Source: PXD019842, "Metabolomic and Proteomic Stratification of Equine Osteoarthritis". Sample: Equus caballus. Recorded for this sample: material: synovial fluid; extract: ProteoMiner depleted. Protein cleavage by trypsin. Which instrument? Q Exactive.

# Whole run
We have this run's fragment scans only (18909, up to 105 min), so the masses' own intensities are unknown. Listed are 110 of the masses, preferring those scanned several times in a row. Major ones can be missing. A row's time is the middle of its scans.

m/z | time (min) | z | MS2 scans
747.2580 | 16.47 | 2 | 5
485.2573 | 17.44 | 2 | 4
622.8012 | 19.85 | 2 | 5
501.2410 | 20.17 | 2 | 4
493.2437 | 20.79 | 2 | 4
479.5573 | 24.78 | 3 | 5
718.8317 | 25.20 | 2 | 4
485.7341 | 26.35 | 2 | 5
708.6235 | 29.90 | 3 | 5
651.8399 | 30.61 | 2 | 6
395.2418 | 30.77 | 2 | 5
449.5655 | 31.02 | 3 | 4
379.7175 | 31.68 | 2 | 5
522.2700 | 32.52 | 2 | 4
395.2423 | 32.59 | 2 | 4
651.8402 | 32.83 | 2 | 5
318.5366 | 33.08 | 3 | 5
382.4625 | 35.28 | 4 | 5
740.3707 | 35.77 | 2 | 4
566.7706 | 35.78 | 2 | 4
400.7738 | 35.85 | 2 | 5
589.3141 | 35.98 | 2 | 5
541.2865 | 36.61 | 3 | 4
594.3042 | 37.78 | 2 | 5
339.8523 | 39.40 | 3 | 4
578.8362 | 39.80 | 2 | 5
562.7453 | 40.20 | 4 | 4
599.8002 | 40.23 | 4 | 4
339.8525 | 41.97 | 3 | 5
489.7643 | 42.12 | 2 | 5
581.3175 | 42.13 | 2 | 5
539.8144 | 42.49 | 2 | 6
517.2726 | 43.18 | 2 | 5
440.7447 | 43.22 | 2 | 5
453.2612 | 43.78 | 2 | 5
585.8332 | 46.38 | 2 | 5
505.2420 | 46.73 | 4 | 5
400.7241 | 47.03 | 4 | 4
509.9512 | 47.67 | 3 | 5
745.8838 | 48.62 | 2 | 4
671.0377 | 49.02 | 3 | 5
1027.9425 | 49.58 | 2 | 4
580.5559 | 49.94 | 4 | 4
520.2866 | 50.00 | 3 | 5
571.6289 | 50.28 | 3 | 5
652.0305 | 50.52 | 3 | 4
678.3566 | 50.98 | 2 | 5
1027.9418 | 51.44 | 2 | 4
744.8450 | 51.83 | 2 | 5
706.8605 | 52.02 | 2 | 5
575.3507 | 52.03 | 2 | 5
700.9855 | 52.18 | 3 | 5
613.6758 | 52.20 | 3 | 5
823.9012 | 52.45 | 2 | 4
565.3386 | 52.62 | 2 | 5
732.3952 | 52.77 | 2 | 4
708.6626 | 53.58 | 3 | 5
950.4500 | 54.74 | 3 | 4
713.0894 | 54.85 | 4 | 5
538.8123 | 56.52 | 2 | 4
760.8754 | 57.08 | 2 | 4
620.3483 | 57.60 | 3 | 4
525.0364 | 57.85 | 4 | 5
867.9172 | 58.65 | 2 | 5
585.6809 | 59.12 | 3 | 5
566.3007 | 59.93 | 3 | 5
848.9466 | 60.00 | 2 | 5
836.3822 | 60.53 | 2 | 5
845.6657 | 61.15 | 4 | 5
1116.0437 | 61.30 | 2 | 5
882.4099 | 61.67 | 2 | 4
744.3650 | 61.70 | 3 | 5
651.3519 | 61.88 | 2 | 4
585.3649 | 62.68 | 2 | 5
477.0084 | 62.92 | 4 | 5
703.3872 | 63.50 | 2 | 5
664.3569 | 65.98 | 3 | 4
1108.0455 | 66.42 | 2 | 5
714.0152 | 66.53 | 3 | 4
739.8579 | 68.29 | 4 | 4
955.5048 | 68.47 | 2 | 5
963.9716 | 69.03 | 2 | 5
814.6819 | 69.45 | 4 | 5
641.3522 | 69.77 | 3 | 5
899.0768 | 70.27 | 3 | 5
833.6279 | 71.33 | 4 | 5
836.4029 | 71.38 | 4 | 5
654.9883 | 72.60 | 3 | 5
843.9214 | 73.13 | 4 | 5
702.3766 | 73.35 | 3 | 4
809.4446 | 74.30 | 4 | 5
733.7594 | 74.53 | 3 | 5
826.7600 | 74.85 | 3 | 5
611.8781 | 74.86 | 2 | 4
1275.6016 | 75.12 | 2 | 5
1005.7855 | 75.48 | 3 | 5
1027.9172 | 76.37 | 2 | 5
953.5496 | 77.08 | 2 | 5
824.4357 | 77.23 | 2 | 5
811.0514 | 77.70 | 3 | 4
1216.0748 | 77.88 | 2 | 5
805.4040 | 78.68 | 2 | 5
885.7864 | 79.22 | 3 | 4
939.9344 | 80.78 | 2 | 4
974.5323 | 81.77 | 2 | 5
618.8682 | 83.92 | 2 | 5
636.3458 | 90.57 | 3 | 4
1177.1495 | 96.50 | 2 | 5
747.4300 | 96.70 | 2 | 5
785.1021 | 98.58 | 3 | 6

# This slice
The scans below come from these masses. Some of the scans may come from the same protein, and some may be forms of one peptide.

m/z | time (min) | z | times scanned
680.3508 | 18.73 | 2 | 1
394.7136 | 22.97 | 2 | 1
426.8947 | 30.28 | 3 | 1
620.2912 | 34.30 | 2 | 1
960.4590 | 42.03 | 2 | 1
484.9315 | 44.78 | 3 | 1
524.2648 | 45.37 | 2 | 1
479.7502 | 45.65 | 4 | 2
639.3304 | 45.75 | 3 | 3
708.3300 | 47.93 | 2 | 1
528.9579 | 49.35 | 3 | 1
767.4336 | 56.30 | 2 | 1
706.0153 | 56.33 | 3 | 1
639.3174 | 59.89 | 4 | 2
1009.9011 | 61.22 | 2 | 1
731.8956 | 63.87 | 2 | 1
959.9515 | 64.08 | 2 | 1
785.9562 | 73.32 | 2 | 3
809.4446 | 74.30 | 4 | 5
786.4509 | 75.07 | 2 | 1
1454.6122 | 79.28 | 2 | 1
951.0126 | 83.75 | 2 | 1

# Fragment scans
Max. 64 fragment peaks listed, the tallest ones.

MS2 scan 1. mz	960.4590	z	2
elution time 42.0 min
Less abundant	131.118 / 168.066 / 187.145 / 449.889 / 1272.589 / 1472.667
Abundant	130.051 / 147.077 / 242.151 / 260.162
Match: LQEEMVQREEAESTLQ
Certainty: 90%
Lower-ranked matches: none close
Interpreted peaks:
147.077	y1
260.162	y2
242.151	b2
1272.589	b10
1472.667	b12
130.051	y1-NH3

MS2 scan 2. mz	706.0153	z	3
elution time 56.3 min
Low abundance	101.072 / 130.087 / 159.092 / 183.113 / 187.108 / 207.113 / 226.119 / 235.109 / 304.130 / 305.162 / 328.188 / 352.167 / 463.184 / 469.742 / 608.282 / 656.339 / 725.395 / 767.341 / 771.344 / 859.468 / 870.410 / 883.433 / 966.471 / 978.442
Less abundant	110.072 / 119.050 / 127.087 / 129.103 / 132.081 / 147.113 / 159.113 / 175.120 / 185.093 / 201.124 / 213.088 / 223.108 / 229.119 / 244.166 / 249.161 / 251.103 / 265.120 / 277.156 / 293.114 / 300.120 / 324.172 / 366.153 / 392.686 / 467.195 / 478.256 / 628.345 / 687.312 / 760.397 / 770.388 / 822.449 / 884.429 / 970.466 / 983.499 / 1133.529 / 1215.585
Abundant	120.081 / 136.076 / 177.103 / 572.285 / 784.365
Match: LYLEHNNVYSVPDSYFR
Certainty: 99%
Lower-ranked matches: none close
Interpreted peaks:
175.120	y1
572.285	y4
687.312	y5
784.365	y6
392.686	y6 2+
883.433	y7
970.466	y8
1133.529	y9
277.156	b2
656.339	b5
770.388	b6
884.429	b7
983.499	b8
305.162	y2-NH3
767.341	y6-NH3
966.471	b8-NH3
1215.585	b10-H2O
249.161	a2
628.345	a5
159.113	int. SV-CO
185.093	int. PD-CO
187.108	int. SV
213.088	int. PD
223.108	int. YS-CO
251.103	int. YS
300.120	int. PDS
366.153	int. HNN
463.184	int. PDSY
110.072	imm H
120.081	imm F
136.076	imm Y

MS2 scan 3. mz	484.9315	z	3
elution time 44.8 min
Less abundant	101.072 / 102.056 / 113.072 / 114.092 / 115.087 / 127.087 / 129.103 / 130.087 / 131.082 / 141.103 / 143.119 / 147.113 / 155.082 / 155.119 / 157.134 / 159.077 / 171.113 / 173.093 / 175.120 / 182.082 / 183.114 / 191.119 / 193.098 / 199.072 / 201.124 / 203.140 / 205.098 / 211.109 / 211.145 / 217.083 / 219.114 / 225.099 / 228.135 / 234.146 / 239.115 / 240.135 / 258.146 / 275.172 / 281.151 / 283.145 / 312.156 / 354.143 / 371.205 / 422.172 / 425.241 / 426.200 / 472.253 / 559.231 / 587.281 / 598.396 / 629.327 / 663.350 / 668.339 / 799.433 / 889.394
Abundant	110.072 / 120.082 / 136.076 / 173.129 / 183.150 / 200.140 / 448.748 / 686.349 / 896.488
Match: NLESLPLVDTHSK
Certainty: 99%
Lower-ranked matches: none close
Interpreted peaks:
147.113	y1
234.146	y2
371.205	y3
472.253	y4
587.281	y5
686.349	y6
799.433	y7
896.488	y8
448.748	y8 2+
228.135	b2
129.103	y1-H2O
130.087	y1-NH3
668.339	y6-H2O
211.109	b2-NH3
426.200	b4-H2O
200.140	a2
354.143	int. DTH
425.241	int. PLVD
663.350	int. PLVDTH
102.056	imm E
110.072	imm H

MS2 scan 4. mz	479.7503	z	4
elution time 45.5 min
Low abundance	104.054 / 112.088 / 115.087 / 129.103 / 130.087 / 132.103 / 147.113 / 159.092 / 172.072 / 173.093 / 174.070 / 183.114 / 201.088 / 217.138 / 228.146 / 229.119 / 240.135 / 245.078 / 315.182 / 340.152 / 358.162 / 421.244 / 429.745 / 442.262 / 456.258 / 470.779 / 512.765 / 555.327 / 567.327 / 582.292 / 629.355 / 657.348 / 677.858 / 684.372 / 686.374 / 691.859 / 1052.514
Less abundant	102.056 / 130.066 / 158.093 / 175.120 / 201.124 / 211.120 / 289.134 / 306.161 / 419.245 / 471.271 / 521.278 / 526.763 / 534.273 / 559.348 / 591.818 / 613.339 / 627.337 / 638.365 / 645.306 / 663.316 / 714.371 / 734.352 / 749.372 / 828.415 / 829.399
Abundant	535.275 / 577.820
Match: ARVEVERDNLAEDIMR
Certainty: 99%
Lower-ranked matches: none close
Interpreted peaks:
175.120	y1
306.161	y2
419.245	y3
534.273	y4
663.316	y5
734.352	y6
228.146	b2
456.258	b4
555.327	b5
684.372	b6
535.275	b9 2+
591.818	b10 2+
627.337	b11 2+
691.859	b12 2+
749.372	b13 2+
158.093	y1-NH3
289.134	y2-NH3
645.306	y5-H2O
211.120	b2-NH3
1052.514	b9-NH3
526.763	b9-NH3 2+
173.093	int. AE-CO
201.088	int. AE
201.124	int. VE-CO
229.119	int. VE
245.078	int. ED
340.152	int. EVE-H2O
358.162	int. EVE
102.056	imm E
104.054	imm M
112.088	imm R-NH3

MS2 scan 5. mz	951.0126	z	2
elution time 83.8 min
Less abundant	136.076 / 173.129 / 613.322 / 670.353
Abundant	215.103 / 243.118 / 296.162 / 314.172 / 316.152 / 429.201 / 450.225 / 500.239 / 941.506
Match: [+42.0106]-ATVDALSLFTGLGLSEHK
Certainty: 90%
Lower-ranked matches: none close
Interpreted peaks:
670.353	y6
941.506	y9
215.103	b2
314.172	b3
429.201	b4
500.239	b5
613.322	b6
296.162	b3-H2O
316.152	int. TVD

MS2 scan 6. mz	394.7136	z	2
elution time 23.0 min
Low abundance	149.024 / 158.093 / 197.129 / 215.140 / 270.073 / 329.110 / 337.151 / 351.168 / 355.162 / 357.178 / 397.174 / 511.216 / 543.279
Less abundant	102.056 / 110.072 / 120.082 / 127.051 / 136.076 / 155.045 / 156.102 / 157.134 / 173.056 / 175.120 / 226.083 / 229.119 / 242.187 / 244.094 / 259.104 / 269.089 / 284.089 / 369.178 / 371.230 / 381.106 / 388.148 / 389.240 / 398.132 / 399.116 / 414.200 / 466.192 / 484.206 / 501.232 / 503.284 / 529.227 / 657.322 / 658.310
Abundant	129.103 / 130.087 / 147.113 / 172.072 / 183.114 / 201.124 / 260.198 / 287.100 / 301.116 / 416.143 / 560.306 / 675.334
Match: LDGNEIK
Certainty: 99%
Lower-ranked matches: none close
Interpreted peaks:
147.113	y1
260.198	y2
389.240	y3
503.284	y4
560.306	y5
675.334	y6
229.119	b2
529.227	b5
129.103	y1-H2O
130.087	y1-NH3
242.187	y2-H2O
371.230	y3-H2O
543.279	y5-NH3
657.322	y6-H2O
658.310	y6-NH3
511.216	b5-H2O
201.124	a2
501.232	a5
172.072	int. GN
173.056	int. DG
226.083	int. NE-H2O
244.094	int. NE
287.100	int. DGN
301.116	int. GNE
357.178	int. NEI
414.200	int. GNEI
416.143	int. DGNE
102.056	imm E

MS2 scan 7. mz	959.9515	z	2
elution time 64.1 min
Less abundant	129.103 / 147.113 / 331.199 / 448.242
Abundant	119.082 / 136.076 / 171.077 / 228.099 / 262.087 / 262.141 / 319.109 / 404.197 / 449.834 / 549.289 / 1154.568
Match: TC[+57.0215]GIADFLSNYQTSVDK
Certainty: 90%
Lower-ranked matches: none close
Interpreted peaks:
147.113	y1
262.141	y2
448.242	y4
549.289	y5
1154.568	y10
262.087	b2
319.109	b3
129.103	y1-H2O
136.076	imm Y

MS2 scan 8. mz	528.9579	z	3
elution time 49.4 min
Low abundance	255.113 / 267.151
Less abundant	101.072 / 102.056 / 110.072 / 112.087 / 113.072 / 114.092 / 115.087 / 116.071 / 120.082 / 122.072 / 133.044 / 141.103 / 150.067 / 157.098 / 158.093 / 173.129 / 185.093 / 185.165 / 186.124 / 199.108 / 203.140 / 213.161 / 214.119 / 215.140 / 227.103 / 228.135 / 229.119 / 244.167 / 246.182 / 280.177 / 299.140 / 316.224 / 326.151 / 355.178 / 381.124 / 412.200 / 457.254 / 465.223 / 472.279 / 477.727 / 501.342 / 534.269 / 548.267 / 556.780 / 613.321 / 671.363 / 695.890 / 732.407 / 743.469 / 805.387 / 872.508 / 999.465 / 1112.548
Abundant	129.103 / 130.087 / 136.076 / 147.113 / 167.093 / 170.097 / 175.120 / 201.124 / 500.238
Match: H[+57.0215]LREYQDLLNVK
Certainty: 75%
Lower-ranked matches: [+57.0215]-HLREYQDLLNVK, probability 10%; something else, probability 15%
The peaks do not settle the modification site.
Interpreted peaks, taking the likeliest candidate:
147.113	y1
246.182	y2
695.890	y11 2+
999.465	b7
500.238	b7 2+
1112.548	b8
556.780	b8 2+
613.321	b9 2+
129.103	y1-H2O
130.087	y1-NH3
548.267	b8-NH3 2+
167.093	a1
280.177	a2
101.072	imm Q
102.056	imm E
110.072	imm H
112.087	imm R-NH3
136.076	imm Y

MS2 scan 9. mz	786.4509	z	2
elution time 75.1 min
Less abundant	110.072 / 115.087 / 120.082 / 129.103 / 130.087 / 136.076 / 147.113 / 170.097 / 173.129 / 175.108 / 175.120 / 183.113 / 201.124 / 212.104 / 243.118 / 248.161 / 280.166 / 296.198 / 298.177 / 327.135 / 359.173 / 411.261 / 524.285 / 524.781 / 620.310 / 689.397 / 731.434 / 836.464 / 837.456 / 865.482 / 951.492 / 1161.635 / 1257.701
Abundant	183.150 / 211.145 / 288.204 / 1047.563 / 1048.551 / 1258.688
Match: ISLPLPN[+0.9840]FSSLNLR
Certainty: 85%
Lower-ranked matches: ISLPLPNFSSLN[+0.9840]LR, probability 10%
The peaks do not settle the modification site.
Interpreted peaks, taking the likeliest candidate:
175.120	y1
288.204	y2
689.397	y6
836.464	y7
951.492	y8
1048.551	y9
524.781	y9 2+
1161.635	y10
1258.688	y11
201.124	b2
411.261	b4
183.113	b2-H2O
296.198	b3-H2O
865.482	b8-H2O
173.129	a2
183.150	int. LP-CO
211.145	int. LP
280.166	int. SLP-H2O
298.177	int. SLP
120.082	imm F

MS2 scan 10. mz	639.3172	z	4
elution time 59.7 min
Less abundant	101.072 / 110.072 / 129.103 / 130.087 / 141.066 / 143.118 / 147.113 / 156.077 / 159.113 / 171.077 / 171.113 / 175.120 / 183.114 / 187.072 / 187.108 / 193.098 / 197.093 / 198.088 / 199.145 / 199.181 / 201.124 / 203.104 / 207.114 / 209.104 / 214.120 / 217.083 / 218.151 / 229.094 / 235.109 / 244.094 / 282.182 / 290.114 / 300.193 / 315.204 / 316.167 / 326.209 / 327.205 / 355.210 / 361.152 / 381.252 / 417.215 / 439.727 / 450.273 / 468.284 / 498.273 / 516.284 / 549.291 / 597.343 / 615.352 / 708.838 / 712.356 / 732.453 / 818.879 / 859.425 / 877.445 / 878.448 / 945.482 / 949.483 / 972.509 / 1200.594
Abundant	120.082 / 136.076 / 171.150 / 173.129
Match: VVTVFSVADGYSENNLFYGHHAK
Certainty: 99%
Lower-ranked matches: none close
Interpreted peaks:
147.113	y1
218.151	y2
355.210	y3
549.291	y5
712.356	y6
859.425	y7
972.509	y8
1200.594	y10
708.838	y12 2+
818.879	y14 2+
199.145	b2
300.193	b3
129.103	y1-H2O
130.087	y1-NH3
201.124	y2-NH3
282.182	b3-H2O
381.252	b4-H2O
615.352	b6-H2O
171.150	a2
143.118	int. VA-CO
159.113	int. SV-CO
171.113	int. VA
187.072	int. AD
187.108	int. SV
207.114	int. FS-CO
209.104	int. HA
217.083	int. SE
229.094	int. NN
235.109	int. FS
244.094	int. EN
110.072	imm H
120.082	imm F
136.076	imm Y

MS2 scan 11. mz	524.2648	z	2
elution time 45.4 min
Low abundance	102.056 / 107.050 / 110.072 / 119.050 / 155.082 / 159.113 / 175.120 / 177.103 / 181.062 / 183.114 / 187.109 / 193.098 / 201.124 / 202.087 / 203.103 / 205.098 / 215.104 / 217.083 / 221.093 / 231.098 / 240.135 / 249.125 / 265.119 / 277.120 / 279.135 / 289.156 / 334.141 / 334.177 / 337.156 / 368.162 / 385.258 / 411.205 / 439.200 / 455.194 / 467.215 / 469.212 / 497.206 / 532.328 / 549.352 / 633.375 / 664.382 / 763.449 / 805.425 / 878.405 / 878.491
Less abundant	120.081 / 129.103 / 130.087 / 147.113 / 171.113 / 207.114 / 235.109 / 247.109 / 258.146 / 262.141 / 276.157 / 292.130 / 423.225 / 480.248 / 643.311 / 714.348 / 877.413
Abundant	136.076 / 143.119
Match: none found

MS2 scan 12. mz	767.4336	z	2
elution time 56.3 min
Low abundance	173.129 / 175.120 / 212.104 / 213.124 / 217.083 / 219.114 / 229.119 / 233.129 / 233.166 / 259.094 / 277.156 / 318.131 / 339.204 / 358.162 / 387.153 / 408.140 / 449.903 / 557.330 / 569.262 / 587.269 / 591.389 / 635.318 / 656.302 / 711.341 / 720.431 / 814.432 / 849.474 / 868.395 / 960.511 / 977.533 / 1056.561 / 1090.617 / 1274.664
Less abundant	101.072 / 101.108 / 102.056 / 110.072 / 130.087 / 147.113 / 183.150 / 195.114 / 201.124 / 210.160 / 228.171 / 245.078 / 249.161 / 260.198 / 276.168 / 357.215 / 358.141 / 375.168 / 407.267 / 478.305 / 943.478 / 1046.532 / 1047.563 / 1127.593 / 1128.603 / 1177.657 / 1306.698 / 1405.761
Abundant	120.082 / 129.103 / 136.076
Match: KVESLQEEIAFLK
Certainty: 99%
Lower-ranked matches: none close
Interpreted peaks:
147.113	y1
260.198	y2
407.267	y3
478.305	y4
591.389	y5
720.431	y6
849.474	y7
977.533	y8
1090.617	y9
1177.657	y10
1306.698	y11
1405.761	y12
228.171	b2
357.215	b3
557.330	b5
814.432	b7
943.478	b8
1056.561	b9
1127.593	b10
1274.664	b11
129.103	y1-H2O
130.087	y1-NH3
960.511	y8-NH3
210.160	b2-H2O
339.204	b3-H2O
101.108	a1
173.129	int. SL-CO
201.124	int. SL
217.083	int. ES
219.114	int. AF
229.119	int. VE
259.094	int. EE
387.153	int. QEE
101.072	imm Q
102.056	imm E
120.082	imm F
1128.603	b10 M+1

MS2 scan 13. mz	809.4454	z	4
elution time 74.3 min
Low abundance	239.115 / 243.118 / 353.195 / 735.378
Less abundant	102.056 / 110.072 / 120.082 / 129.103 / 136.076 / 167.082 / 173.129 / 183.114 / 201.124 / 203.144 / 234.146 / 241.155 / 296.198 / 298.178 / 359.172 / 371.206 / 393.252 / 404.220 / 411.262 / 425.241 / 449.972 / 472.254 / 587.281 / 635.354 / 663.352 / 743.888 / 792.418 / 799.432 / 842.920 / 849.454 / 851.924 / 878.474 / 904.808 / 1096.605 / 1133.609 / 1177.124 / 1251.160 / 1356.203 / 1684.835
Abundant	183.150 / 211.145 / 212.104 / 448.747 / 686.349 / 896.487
Against scan 3, the neutral mass is about 1781.98 Da heavier. The peaks in common include that scan's y2, y3, y4, y5, y6, y7, y8 and y8 2+.
Match: ISLPLPNFSSLNLRETNLESLPLVDTHSK
Certainty: 90%
Lower-ranked matches: none close
Interpreted peaks:
234.146	y2
371.206	y3
472.254	y4
587.281	y5
686.349	y6
799.432	y7
896.487	y8
448.747	y8 2+
1096.605	y10
1133.609	y20 2+
1177.124	y21 2+
1356.203	y24 2+
201.124	b2
411.262	b4
129.103	y1-H2O
353.195	y3-H2O
878.474	y8-H2O
183.114	b2-H2O
296.198	b3-H2O
393.252	b4-H2O
173.129	a2
183.150	int. LP-CO
211.145	int. LP
212.104	int. PN
239.115	int. TH
298.178	int. SLP
359.172	int. PNF
425.241	int. PLVD
663.352	int. PLVDTH
102.056	imm E
110.072	imm H
120.082	imm F

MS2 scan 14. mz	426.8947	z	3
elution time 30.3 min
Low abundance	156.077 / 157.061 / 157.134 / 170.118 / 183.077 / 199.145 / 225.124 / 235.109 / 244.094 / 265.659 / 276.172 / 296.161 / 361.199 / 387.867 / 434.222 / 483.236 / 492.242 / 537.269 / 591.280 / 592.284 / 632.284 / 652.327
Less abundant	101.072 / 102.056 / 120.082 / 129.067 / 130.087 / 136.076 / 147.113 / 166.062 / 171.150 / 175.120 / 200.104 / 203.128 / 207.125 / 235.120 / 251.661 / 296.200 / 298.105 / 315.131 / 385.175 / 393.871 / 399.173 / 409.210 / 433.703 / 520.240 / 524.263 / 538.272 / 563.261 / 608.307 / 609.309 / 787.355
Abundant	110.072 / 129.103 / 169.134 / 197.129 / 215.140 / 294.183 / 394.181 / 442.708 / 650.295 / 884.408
Match: VPVVPHSEC[+57.0215]VR
Certainty: 99%
Lower-ranked matches: none close
Interpreted peaks:
175.120	y1
434.222	y3
563.261	y4
650.295	y5
787.355	y6
394.181	y6 2+
884.408	y7
442.708	y7 2+
492.242	y8 2+
393.871	y10 3+
197.129	b2
296.200	b3
632.284	y5-H2O
385.175	y6-H2O 2+
433.703	y7-H2O 2+
483.236	y8-H2O 2+
169.134	a2
171.150	int. VV-CO
199.145	int. VV
207.125	int. PH-CO
235.120	int. PH
102.056	imm E
110.072	imm H

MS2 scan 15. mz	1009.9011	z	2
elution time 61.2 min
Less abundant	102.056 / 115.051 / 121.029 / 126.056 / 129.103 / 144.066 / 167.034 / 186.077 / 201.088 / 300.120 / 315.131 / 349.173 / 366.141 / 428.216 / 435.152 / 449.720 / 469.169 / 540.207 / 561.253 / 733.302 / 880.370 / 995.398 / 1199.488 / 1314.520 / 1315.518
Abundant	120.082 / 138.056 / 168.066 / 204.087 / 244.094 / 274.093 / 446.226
Match: GGEAGDAFDGFDFGDDPSDK
Certainty: 99%
Lower-ranked matches: none close
Interpreted peaks:
349.173	y3
446.226	y4
561.253	y5
733.302	y7
880.370	y8
995.398	y9
1199.488	y11
1314.520	y12
115.051	b2
244.094	b3
315.131	b4
129.103	y1-H2O
428.216	y4-H2O
469.169	b6-H2O
540.207	b7-H2O
201.088	int. EA
300.120	int. DPS
435.152	int. DGFD
102.056	imm E
120.082	imm F
1315.518	y12 M+1

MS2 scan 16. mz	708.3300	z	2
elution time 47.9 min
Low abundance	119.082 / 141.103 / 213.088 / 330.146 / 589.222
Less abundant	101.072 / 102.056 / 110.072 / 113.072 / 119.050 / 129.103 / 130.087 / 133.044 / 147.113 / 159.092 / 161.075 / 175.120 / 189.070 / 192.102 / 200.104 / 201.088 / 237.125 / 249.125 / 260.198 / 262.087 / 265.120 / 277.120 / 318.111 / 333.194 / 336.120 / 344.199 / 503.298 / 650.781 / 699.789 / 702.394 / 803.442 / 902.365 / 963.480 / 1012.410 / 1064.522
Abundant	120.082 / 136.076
Match: GMYTC[+57.0215]TAQGIWK
Certainty: 99%
Lower-ranked matches: none close
Interpreted peaks:
147.113	y1
333.194	y2
503.298	y4
702.394	y6
803.442	y7
963.480	y8
1064.522	y9
189.070	b2
129.103	y1-H2O
130.087	y1-NH3
161.075	a2
200.104	int. AQ
237.125	int. YT-CO
262.087	int. TC[+57.0215]
265.120	int. YT
101.072	imm Q
133.044	imm C(cam)
136.076	imm Y
159.092	imm W

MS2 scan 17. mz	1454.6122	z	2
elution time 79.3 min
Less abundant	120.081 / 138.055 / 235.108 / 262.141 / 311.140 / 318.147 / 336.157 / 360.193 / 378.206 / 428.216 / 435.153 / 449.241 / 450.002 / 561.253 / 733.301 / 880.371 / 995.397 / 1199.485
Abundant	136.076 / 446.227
Compared with scan 15, the neutral mass is about 889.42 Da heavier. Recurring here: that scan's y4, y5, y7, y8, y9 and y11.
Match: LTYAYFMGGEAGDAFDGFDFGDDPSDK
Certainty: 90%
Lower-ranked matches: none close
Interpreted peaks:
262.141	y2
446.227	y4
561.253	y5
733.301	y7
880.371	y8
995.397	y9
1199.485	y11
378.206	b3
449.241	b4
428.216	y4-H2O
360.193	b3-H2O
235.108	int. YA
311.140	int. YF
318.147	int. TYA-H2O
336.157	int. TYA
435.153	int. DGFD
120.081	imm F
136.076	imm Y

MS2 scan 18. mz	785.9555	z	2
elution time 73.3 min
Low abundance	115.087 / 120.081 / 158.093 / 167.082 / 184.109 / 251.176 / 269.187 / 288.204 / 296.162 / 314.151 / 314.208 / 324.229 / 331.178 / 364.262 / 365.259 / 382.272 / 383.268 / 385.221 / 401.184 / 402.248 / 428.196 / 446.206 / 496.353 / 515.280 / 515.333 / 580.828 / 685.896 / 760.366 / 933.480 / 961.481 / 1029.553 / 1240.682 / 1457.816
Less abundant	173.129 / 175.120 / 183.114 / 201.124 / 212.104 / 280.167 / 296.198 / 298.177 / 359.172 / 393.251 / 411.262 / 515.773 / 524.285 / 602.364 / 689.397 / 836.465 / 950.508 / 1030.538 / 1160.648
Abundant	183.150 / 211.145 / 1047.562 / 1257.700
Relative to scan 9, this peptide measures about 0.99 Da lighter. Shared peaks include that scan's b2, b4, y1, y2, y6 and y7. Moved by the same mass, divided by the ion's charge: that scan's y8 to 950.508, y9 to 1047.562, y9 2+ to 524.285, y10 to 1160.648, y11 to 1257.700.
Match: ISLPLPNFSSLNLR
Certainty: 99%
Lower-ranked matches: none close
Interpreted peaks:
175.120	y1
288.204	y2
402.248	y3
515.333	y4
602.364	y5
689.397	y6
836.465	y7
950.508	y8
1047.562	y9
524.285	y9 2+
1160.648	y10
580.828	y10 2+
1257.700	y11
685.896	y12 2+
1457.816	y13
201.124	b2
314.208	b3
411.262	b4
158.093	y1-NH3
385.221	y3-NH3
933.480	y8-NH3
1029.553	y9-H2O
1030.538	y9-NH3
515.280	y9-H2O 2+
515.773	y9-NH3 2+
1240.682	y11-NH3
183.114	b2-H2O
296.198	b3-H2O
393.251	b4-H2O
173.129	a2
383.268	a4
183.150	int. LP-CO
184.109	int. PN-CO
211.145	int. LP
212.104	int. PN
280.167	int. SLP-H2O
298.177	int. SLP
324.229	int. LPL
359.172	int. PNF
446.206	int. PNFS
120.081	imm F

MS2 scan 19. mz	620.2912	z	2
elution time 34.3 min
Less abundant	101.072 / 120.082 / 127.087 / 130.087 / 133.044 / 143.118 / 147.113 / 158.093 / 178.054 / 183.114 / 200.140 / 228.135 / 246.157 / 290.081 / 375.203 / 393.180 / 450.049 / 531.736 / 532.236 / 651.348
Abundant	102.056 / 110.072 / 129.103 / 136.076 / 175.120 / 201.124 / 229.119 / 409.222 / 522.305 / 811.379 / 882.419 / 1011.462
Match: VEEAC[+57.0215]EIYAR
Certainty: 99%
Lower-ranked matches: none close
Interpreted peaks:
175.120	y1
246.157	y2
409.222	y3
522.305	y4
651.348	y5
811.379	y6
882.419	y7
1011.462	y8
229.119	b2
158.093	y1-NH3
201.124	a2
290.081	int. C[+57.0215]E
102.056	imm E
133.044	imm C(cam)
136.076	imm Y

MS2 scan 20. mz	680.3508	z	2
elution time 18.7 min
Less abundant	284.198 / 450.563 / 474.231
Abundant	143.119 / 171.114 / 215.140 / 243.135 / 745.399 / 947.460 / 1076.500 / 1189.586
Match: AVIESDQEQGRK
Certainty: 90%
Lower-ranked matches: none close
Interpreted peaks:
745.399	y6
947.460	y8
474.231	y8 2+
1076.500	y9
1189.586	y10
171.114	b2
284.198	b3
143.119	a2
215.140	int. IE-CO
243.135	int. IE

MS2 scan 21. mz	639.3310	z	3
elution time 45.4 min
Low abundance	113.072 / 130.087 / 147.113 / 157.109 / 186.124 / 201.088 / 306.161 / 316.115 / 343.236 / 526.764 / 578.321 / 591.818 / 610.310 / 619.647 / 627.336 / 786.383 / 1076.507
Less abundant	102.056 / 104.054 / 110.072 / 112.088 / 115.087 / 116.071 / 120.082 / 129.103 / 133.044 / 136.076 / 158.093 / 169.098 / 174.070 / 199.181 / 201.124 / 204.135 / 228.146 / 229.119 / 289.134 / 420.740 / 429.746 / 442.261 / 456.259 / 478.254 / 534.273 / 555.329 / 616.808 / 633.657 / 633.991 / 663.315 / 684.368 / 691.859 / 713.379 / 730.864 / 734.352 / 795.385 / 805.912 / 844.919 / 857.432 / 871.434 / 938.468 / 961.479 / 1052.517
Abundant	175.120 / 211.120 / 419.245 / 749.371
Same neutral mass as scan 4, at another charge and at about the same time. Shared peaks include scan 4's b12 2+, b13 2+, y1, y2, y3, y4, y5 and y6.
Match: ARVEVERDNLAEDIMR
Certainty: 99%
Lower-ranked matches: none close
Interpreted peaks:
175.120	y1
306.161	y2
419.245	y3
534.273	y4
663.315	y5
734.352	y6
961.479	y8
1076.507	y9
616.808	y10 2+
730.864	y12 2+
795.385	y13 2+
844.919	y14 2+
228.146	b2
456.259	b4
555.329	b5
684.368	b6
420.740	b7 2+
478.254	b8 2+
591.818	b10 2+
627.336	b11 2+
691.859	b12 2+
749.371	b13 2+
805.912	b14 2+
871.434	b15 2+
157.109	y1-H2O
158.093	y1-NH3
289.134	y2-NH3
786.383	y13-H2O 2+
211.120	b2-NH3
938.468	b8-NH3
1052.517	b9-NH3
526.764	b9-NH3 2+
633.657	prec-NH3 3+
201.088	int. AE
201.124	int. VE-CO
229.119	int. VE
316.115	int. AED
102.056	imm E
104.054	imm M
112.088	imm R-NH3
633.991	prec-NH3 3+ M+1

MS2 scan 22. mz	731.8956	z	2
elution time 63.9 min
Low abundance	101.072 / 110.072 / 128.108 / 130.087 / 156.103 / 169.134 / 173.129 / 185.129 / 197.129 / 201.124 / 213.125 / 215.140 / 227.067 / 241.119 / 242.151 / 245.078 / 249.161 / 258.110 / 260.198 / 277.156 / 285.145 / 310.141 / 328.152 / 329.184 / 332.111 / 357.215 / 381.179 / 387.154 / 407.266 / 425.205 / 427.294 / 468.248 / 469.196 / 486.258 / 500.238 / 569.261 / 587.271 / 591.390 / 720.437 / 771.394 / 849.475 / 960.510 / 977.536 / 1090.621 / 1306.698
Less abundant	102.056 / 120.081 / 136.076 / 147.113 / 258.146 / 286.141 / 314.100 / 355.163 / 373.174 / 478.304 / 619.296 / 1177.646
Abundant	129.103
Compared with scan 12, the neutral mass is about 71.08 Da lighter. The peaks in common include scan 12's y4, y5, y6, y7, y8, y9, y10 and y11. Moved by the same mass: that scan's b3 to 286.141 (b2 here), b5 to 486.258 (b4 here).
Match: [+57.0215]-VESLQEEIAFLK
Certainty: 85%
Lower-ranked matches: something else, probability 15%
Interpreted peaks:
147.113	y1
260.198	y2
407.266	y3
478.304	y4
591.390	y5
720.437	y6
849.475	y7
977.536	y8
1090.621	y9
1177.646	y10
1306.698	y11
286.141	b2
373.174	b3
486.258	b4
130.087	y1-NH3
960.510	y8-NH3
355.163	b3-H2O
468.248	b4-H2O
129.103	a1
258.146	a2
173.129	int. SL-CO
185.129	int. IA
201.124	int. SL
242.151	int. LQ
258.110	int. QE
329.184	int. SLQ
387.154	int. QEE
500.238	int. LQEE
101.072	imm Q
102.056	imm E
120.081	imm F

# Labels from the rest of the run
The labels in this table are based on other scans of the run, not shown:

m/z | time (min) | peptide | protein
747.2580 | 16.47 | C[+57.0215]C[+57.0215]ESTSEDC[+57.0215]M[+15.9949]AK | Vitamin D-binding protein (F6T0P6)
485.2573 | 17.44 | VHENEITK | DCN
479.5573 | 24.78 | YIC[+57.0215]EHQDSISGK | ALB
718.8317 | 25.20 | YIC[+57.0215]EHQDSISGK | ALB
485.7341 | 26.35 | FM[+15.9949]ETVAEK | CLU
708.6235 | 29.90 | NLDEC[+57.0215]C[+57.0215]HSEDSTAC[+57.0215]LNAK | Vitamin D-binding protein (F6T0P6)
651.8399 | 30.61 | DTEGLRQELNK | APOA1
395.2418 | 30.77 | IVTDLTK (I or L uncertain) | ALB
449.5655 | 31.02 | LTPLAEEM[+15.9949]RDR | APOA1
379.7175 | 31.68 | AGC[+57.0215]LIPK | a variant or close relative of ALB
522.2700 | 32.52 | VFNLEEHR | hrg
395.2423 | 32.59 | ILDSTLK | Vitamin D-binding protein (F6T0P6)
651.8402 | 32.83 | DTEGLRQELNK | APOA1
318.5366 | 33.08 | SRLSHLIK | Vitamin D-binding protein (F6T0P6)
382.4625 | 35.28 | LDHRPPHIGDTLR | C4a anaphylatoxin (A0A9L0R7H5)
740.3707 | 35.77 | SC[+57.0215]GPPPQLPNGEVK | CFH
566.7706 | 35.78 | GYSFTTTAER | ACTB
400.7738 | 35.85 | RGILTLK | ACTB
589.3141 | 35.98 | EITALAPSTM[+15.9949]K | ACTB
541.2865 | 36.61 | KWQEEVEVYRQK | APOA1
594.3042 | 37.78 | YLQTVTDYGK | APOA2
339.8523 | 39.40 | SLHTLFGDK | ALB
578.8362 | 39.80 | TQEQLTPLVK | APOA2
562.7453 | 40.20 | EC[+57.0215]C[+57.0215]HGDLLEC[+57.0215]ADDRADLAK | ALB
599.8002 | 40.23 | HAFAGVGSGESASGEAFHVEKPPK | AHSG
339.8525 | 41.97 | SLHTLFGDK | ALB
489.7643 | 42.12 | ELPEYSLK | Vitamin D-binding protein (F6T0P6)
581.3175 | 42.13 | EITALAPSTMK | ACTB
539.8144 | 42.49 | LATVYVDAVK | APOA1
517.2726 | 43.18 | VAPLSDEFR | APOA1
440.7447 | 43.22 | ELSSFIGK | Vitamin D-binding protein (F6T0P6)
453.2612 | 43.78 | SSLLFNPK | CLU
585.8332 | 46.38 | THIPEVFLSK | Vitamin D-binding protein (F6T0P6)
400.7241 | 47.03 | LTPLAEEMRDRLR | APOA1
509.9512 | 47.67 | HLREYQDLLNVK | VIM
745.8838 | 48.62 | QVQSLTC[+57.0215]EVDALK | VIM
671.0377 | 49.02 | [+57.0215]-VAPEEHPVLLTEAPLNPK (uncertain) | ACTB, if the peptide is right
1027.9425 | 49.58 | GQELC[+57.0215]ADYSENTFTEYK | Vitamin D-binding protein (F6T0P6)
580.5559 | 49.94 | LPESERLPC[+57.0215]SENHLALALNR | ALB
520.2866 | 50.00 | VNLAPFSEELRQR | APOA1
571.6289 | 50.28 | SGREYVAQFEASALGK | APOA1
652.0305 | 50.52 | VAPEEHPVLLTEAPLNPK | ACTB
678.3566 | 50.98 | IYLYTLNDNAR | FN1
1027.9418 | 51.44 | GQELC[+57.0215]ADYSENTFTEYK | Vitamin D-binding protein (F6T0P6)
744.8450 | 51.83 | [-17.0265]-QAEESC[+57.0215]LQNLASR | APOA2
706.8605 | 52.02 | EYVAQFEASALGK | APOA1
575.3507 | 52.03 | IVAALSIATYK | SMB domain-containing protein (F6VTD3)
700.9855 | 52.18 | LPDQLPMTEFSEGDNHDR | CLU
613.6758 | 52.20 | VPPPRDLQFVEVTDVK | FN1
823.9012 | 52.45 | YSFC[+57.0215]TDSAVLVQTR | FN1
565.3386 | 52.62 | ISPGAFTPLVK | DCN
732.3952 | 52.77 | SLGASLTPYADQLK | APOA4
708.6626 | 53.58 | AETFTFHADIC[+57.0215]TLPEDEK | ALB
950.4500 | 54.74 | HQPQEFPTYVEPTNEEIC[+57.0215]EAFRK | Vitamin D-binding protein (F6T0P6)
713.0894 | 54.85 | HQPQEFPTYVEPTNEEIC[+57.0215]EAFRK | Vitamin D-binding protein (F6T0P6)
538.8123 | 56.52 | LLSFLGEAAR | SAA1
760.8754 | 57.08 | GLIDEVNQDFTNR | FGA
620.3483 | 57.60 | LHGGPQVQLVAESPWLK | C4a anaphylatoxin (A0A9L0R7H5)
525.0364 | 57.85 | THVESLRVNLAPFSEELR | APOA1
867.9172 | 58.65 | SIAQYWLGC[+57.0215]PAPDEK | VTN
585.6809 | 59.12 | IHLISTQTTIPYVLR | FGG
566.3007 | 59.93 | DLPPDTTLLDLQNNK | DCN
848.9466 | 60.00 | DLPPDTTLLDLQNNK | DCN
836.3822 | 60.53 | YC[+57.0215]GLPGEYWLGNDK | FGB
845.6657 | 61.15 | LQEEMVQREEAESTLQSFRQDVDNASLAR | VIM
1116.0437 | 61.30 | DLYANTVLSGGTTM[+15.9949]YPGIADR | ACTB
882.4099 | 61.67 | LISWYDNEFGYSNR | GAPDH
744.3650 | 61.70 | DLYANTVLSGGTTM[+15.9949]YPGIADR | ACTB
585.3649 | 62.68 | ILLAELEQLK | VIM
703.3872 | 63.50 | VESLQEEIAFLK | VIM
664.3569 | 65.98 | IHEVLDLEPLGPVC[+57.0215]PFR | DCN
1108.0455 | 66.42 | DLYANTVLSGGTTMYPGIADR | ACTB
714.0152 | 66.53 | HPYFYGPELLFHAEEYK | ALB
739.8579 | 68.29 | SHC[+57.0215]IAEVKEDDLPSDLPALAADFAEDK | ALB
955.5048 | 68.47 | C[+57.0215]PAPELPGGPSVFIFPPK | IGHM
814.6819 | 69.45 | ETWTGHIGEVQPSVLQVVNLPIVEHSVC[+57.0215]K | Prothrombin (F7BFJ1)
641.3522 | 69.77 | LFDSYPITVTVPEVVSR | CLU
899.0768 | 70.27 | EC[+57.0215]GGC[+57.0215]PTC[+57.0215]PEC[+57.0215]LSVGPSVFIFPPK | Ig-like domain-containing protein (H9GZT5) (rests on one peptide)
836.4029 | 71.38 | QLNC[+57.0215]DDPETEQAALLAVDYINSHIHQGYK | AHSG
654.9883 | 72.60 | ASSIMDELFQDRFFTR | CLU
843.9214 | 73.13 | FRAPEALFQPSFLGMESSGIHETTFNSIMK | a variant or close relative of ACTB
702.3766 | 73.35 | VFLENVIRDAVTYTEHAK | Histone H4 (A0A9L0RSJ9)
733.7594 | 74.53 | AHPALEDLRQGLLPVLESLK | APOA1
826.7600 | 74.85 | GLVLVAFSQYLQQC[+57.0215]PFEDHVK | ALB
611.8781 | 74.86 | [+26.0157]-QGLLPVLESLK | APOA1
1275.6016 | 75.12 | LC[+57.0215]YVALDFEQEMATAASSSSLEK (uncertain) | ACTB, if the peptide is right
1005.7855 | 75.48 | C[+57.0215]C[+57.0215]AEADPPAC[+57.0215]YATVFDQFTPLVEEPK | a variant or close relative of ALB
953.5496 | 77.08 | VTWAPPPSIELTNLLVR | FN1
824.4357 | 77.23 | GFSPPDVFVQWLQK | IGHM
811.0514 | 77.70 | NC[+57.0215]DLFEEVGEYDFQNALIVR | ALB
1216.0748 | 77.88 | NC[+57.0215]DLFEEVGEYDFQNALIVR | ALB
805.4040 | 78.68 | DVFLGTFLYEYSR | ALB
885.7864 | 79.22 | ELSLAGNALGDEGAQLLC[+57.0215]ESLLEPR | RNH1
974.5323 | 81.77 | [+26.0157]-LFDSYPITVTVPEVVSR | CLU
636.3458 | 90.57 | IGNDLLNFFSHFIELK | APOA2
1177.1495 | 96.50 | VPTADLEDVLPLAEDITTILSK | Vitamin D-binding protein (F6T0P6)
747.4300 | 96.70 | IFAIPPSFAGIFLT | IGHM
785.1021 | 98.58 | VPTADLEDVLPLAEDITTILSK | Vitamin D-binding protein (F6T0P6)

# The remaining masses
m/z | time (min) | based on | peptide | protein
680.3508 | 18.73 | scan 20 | AVIESDQEQGRK | SCRN1
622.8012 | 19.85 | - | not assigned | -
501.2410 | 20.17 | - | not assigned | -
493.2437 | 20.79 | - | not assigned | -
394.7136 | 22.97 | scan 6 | LDGNEIK | FMOD
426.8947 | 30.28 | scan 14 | VPVVPHSEC[+57.0215]VR | PROC
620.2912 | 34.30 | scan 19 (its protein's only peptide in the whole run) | VEEAC[+57.0215]EIYAR | NAPA (rests on one peptide)
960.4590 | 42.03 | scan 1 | LQEEMVQREEAESTLQ | VIM
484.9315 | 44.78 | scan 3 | NLESLPLVDTHSK | VIM
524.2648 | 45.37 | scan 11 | not assigned | -
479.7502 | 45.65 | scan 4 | ARVEVERDNLAEDIMR | VIM
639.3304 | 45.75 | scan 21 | ARVEVERDNLAEDIMR | VIM
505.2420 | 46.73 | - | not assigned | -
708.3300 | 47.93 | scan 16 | GMYTC[+57.0215]TAQGIWK | C1R
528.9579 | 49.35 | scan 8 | H[+57.0215]LREYQDLLNVK (site uncertain) | VIM
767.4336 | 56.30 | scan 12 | KVESLQEEIAFLK | VIM
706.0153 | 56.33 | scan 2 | LYLEHNNVYSVPDSYFR | FMOD
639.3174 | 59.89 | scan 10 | VVTVFSVADGYSENNLFYGHHAK | WDR1
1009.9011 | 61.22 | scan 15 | GGEAGDAFDGFDFGDDPSDK | FGG
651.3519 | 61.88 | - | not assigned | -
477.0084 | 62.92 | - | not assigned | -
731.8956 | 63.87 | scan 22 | [+57.0215]-VESLQEEIAFLK | VIM
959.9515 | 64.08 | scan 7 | TC[+57.0215]GIADFLSNYQTSVDK | FGG
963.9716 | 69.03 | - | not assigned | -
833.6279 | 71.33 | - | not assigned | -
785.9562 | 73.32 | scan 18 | ISLPLPNFSSLNLR | VIM
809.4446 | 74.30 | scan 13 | ISLPLPNFSSLNLRETNLESLPLVDTHSK | VIM
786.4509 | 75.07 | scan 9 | ISLPLPN[+0.9840]FSSLNLR (site uncertain) | VIM
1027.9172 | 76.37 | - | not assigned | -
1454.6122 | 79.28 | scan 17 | LTYAYFMGGEAGDAFDGFDFGDDPSDK | FGG
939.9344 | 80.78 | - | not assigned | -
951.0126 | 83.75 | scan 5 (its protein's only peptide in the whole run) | [+42.0106]-ATVDALSLFTGLGLSEHK | QARS1 (rests on one peptide)
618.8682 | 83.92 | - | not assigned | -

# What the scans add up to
- Scans 1, 3, 4, 8, 9, 12, 13, 18, 21 and 22: 8 peptides of Vimentin (VIM, F7B5C4). These scans cover residues 169-184, 189-204, 223-235, 379-390 and 411-439 of its 471 residues.
- Scans 2 and 6: 2 peptides of Fibromodulin (FMOD, A2Q126). These scans cover residues 249-265 and 350-356 of its 376 residues.
- Scans 7, 15 and 17: 3 peptides of Fibrinogen gamma chain (FGG, F6W2Y1). These scans cover residues 48-64 and 309-335 of its 444 residues.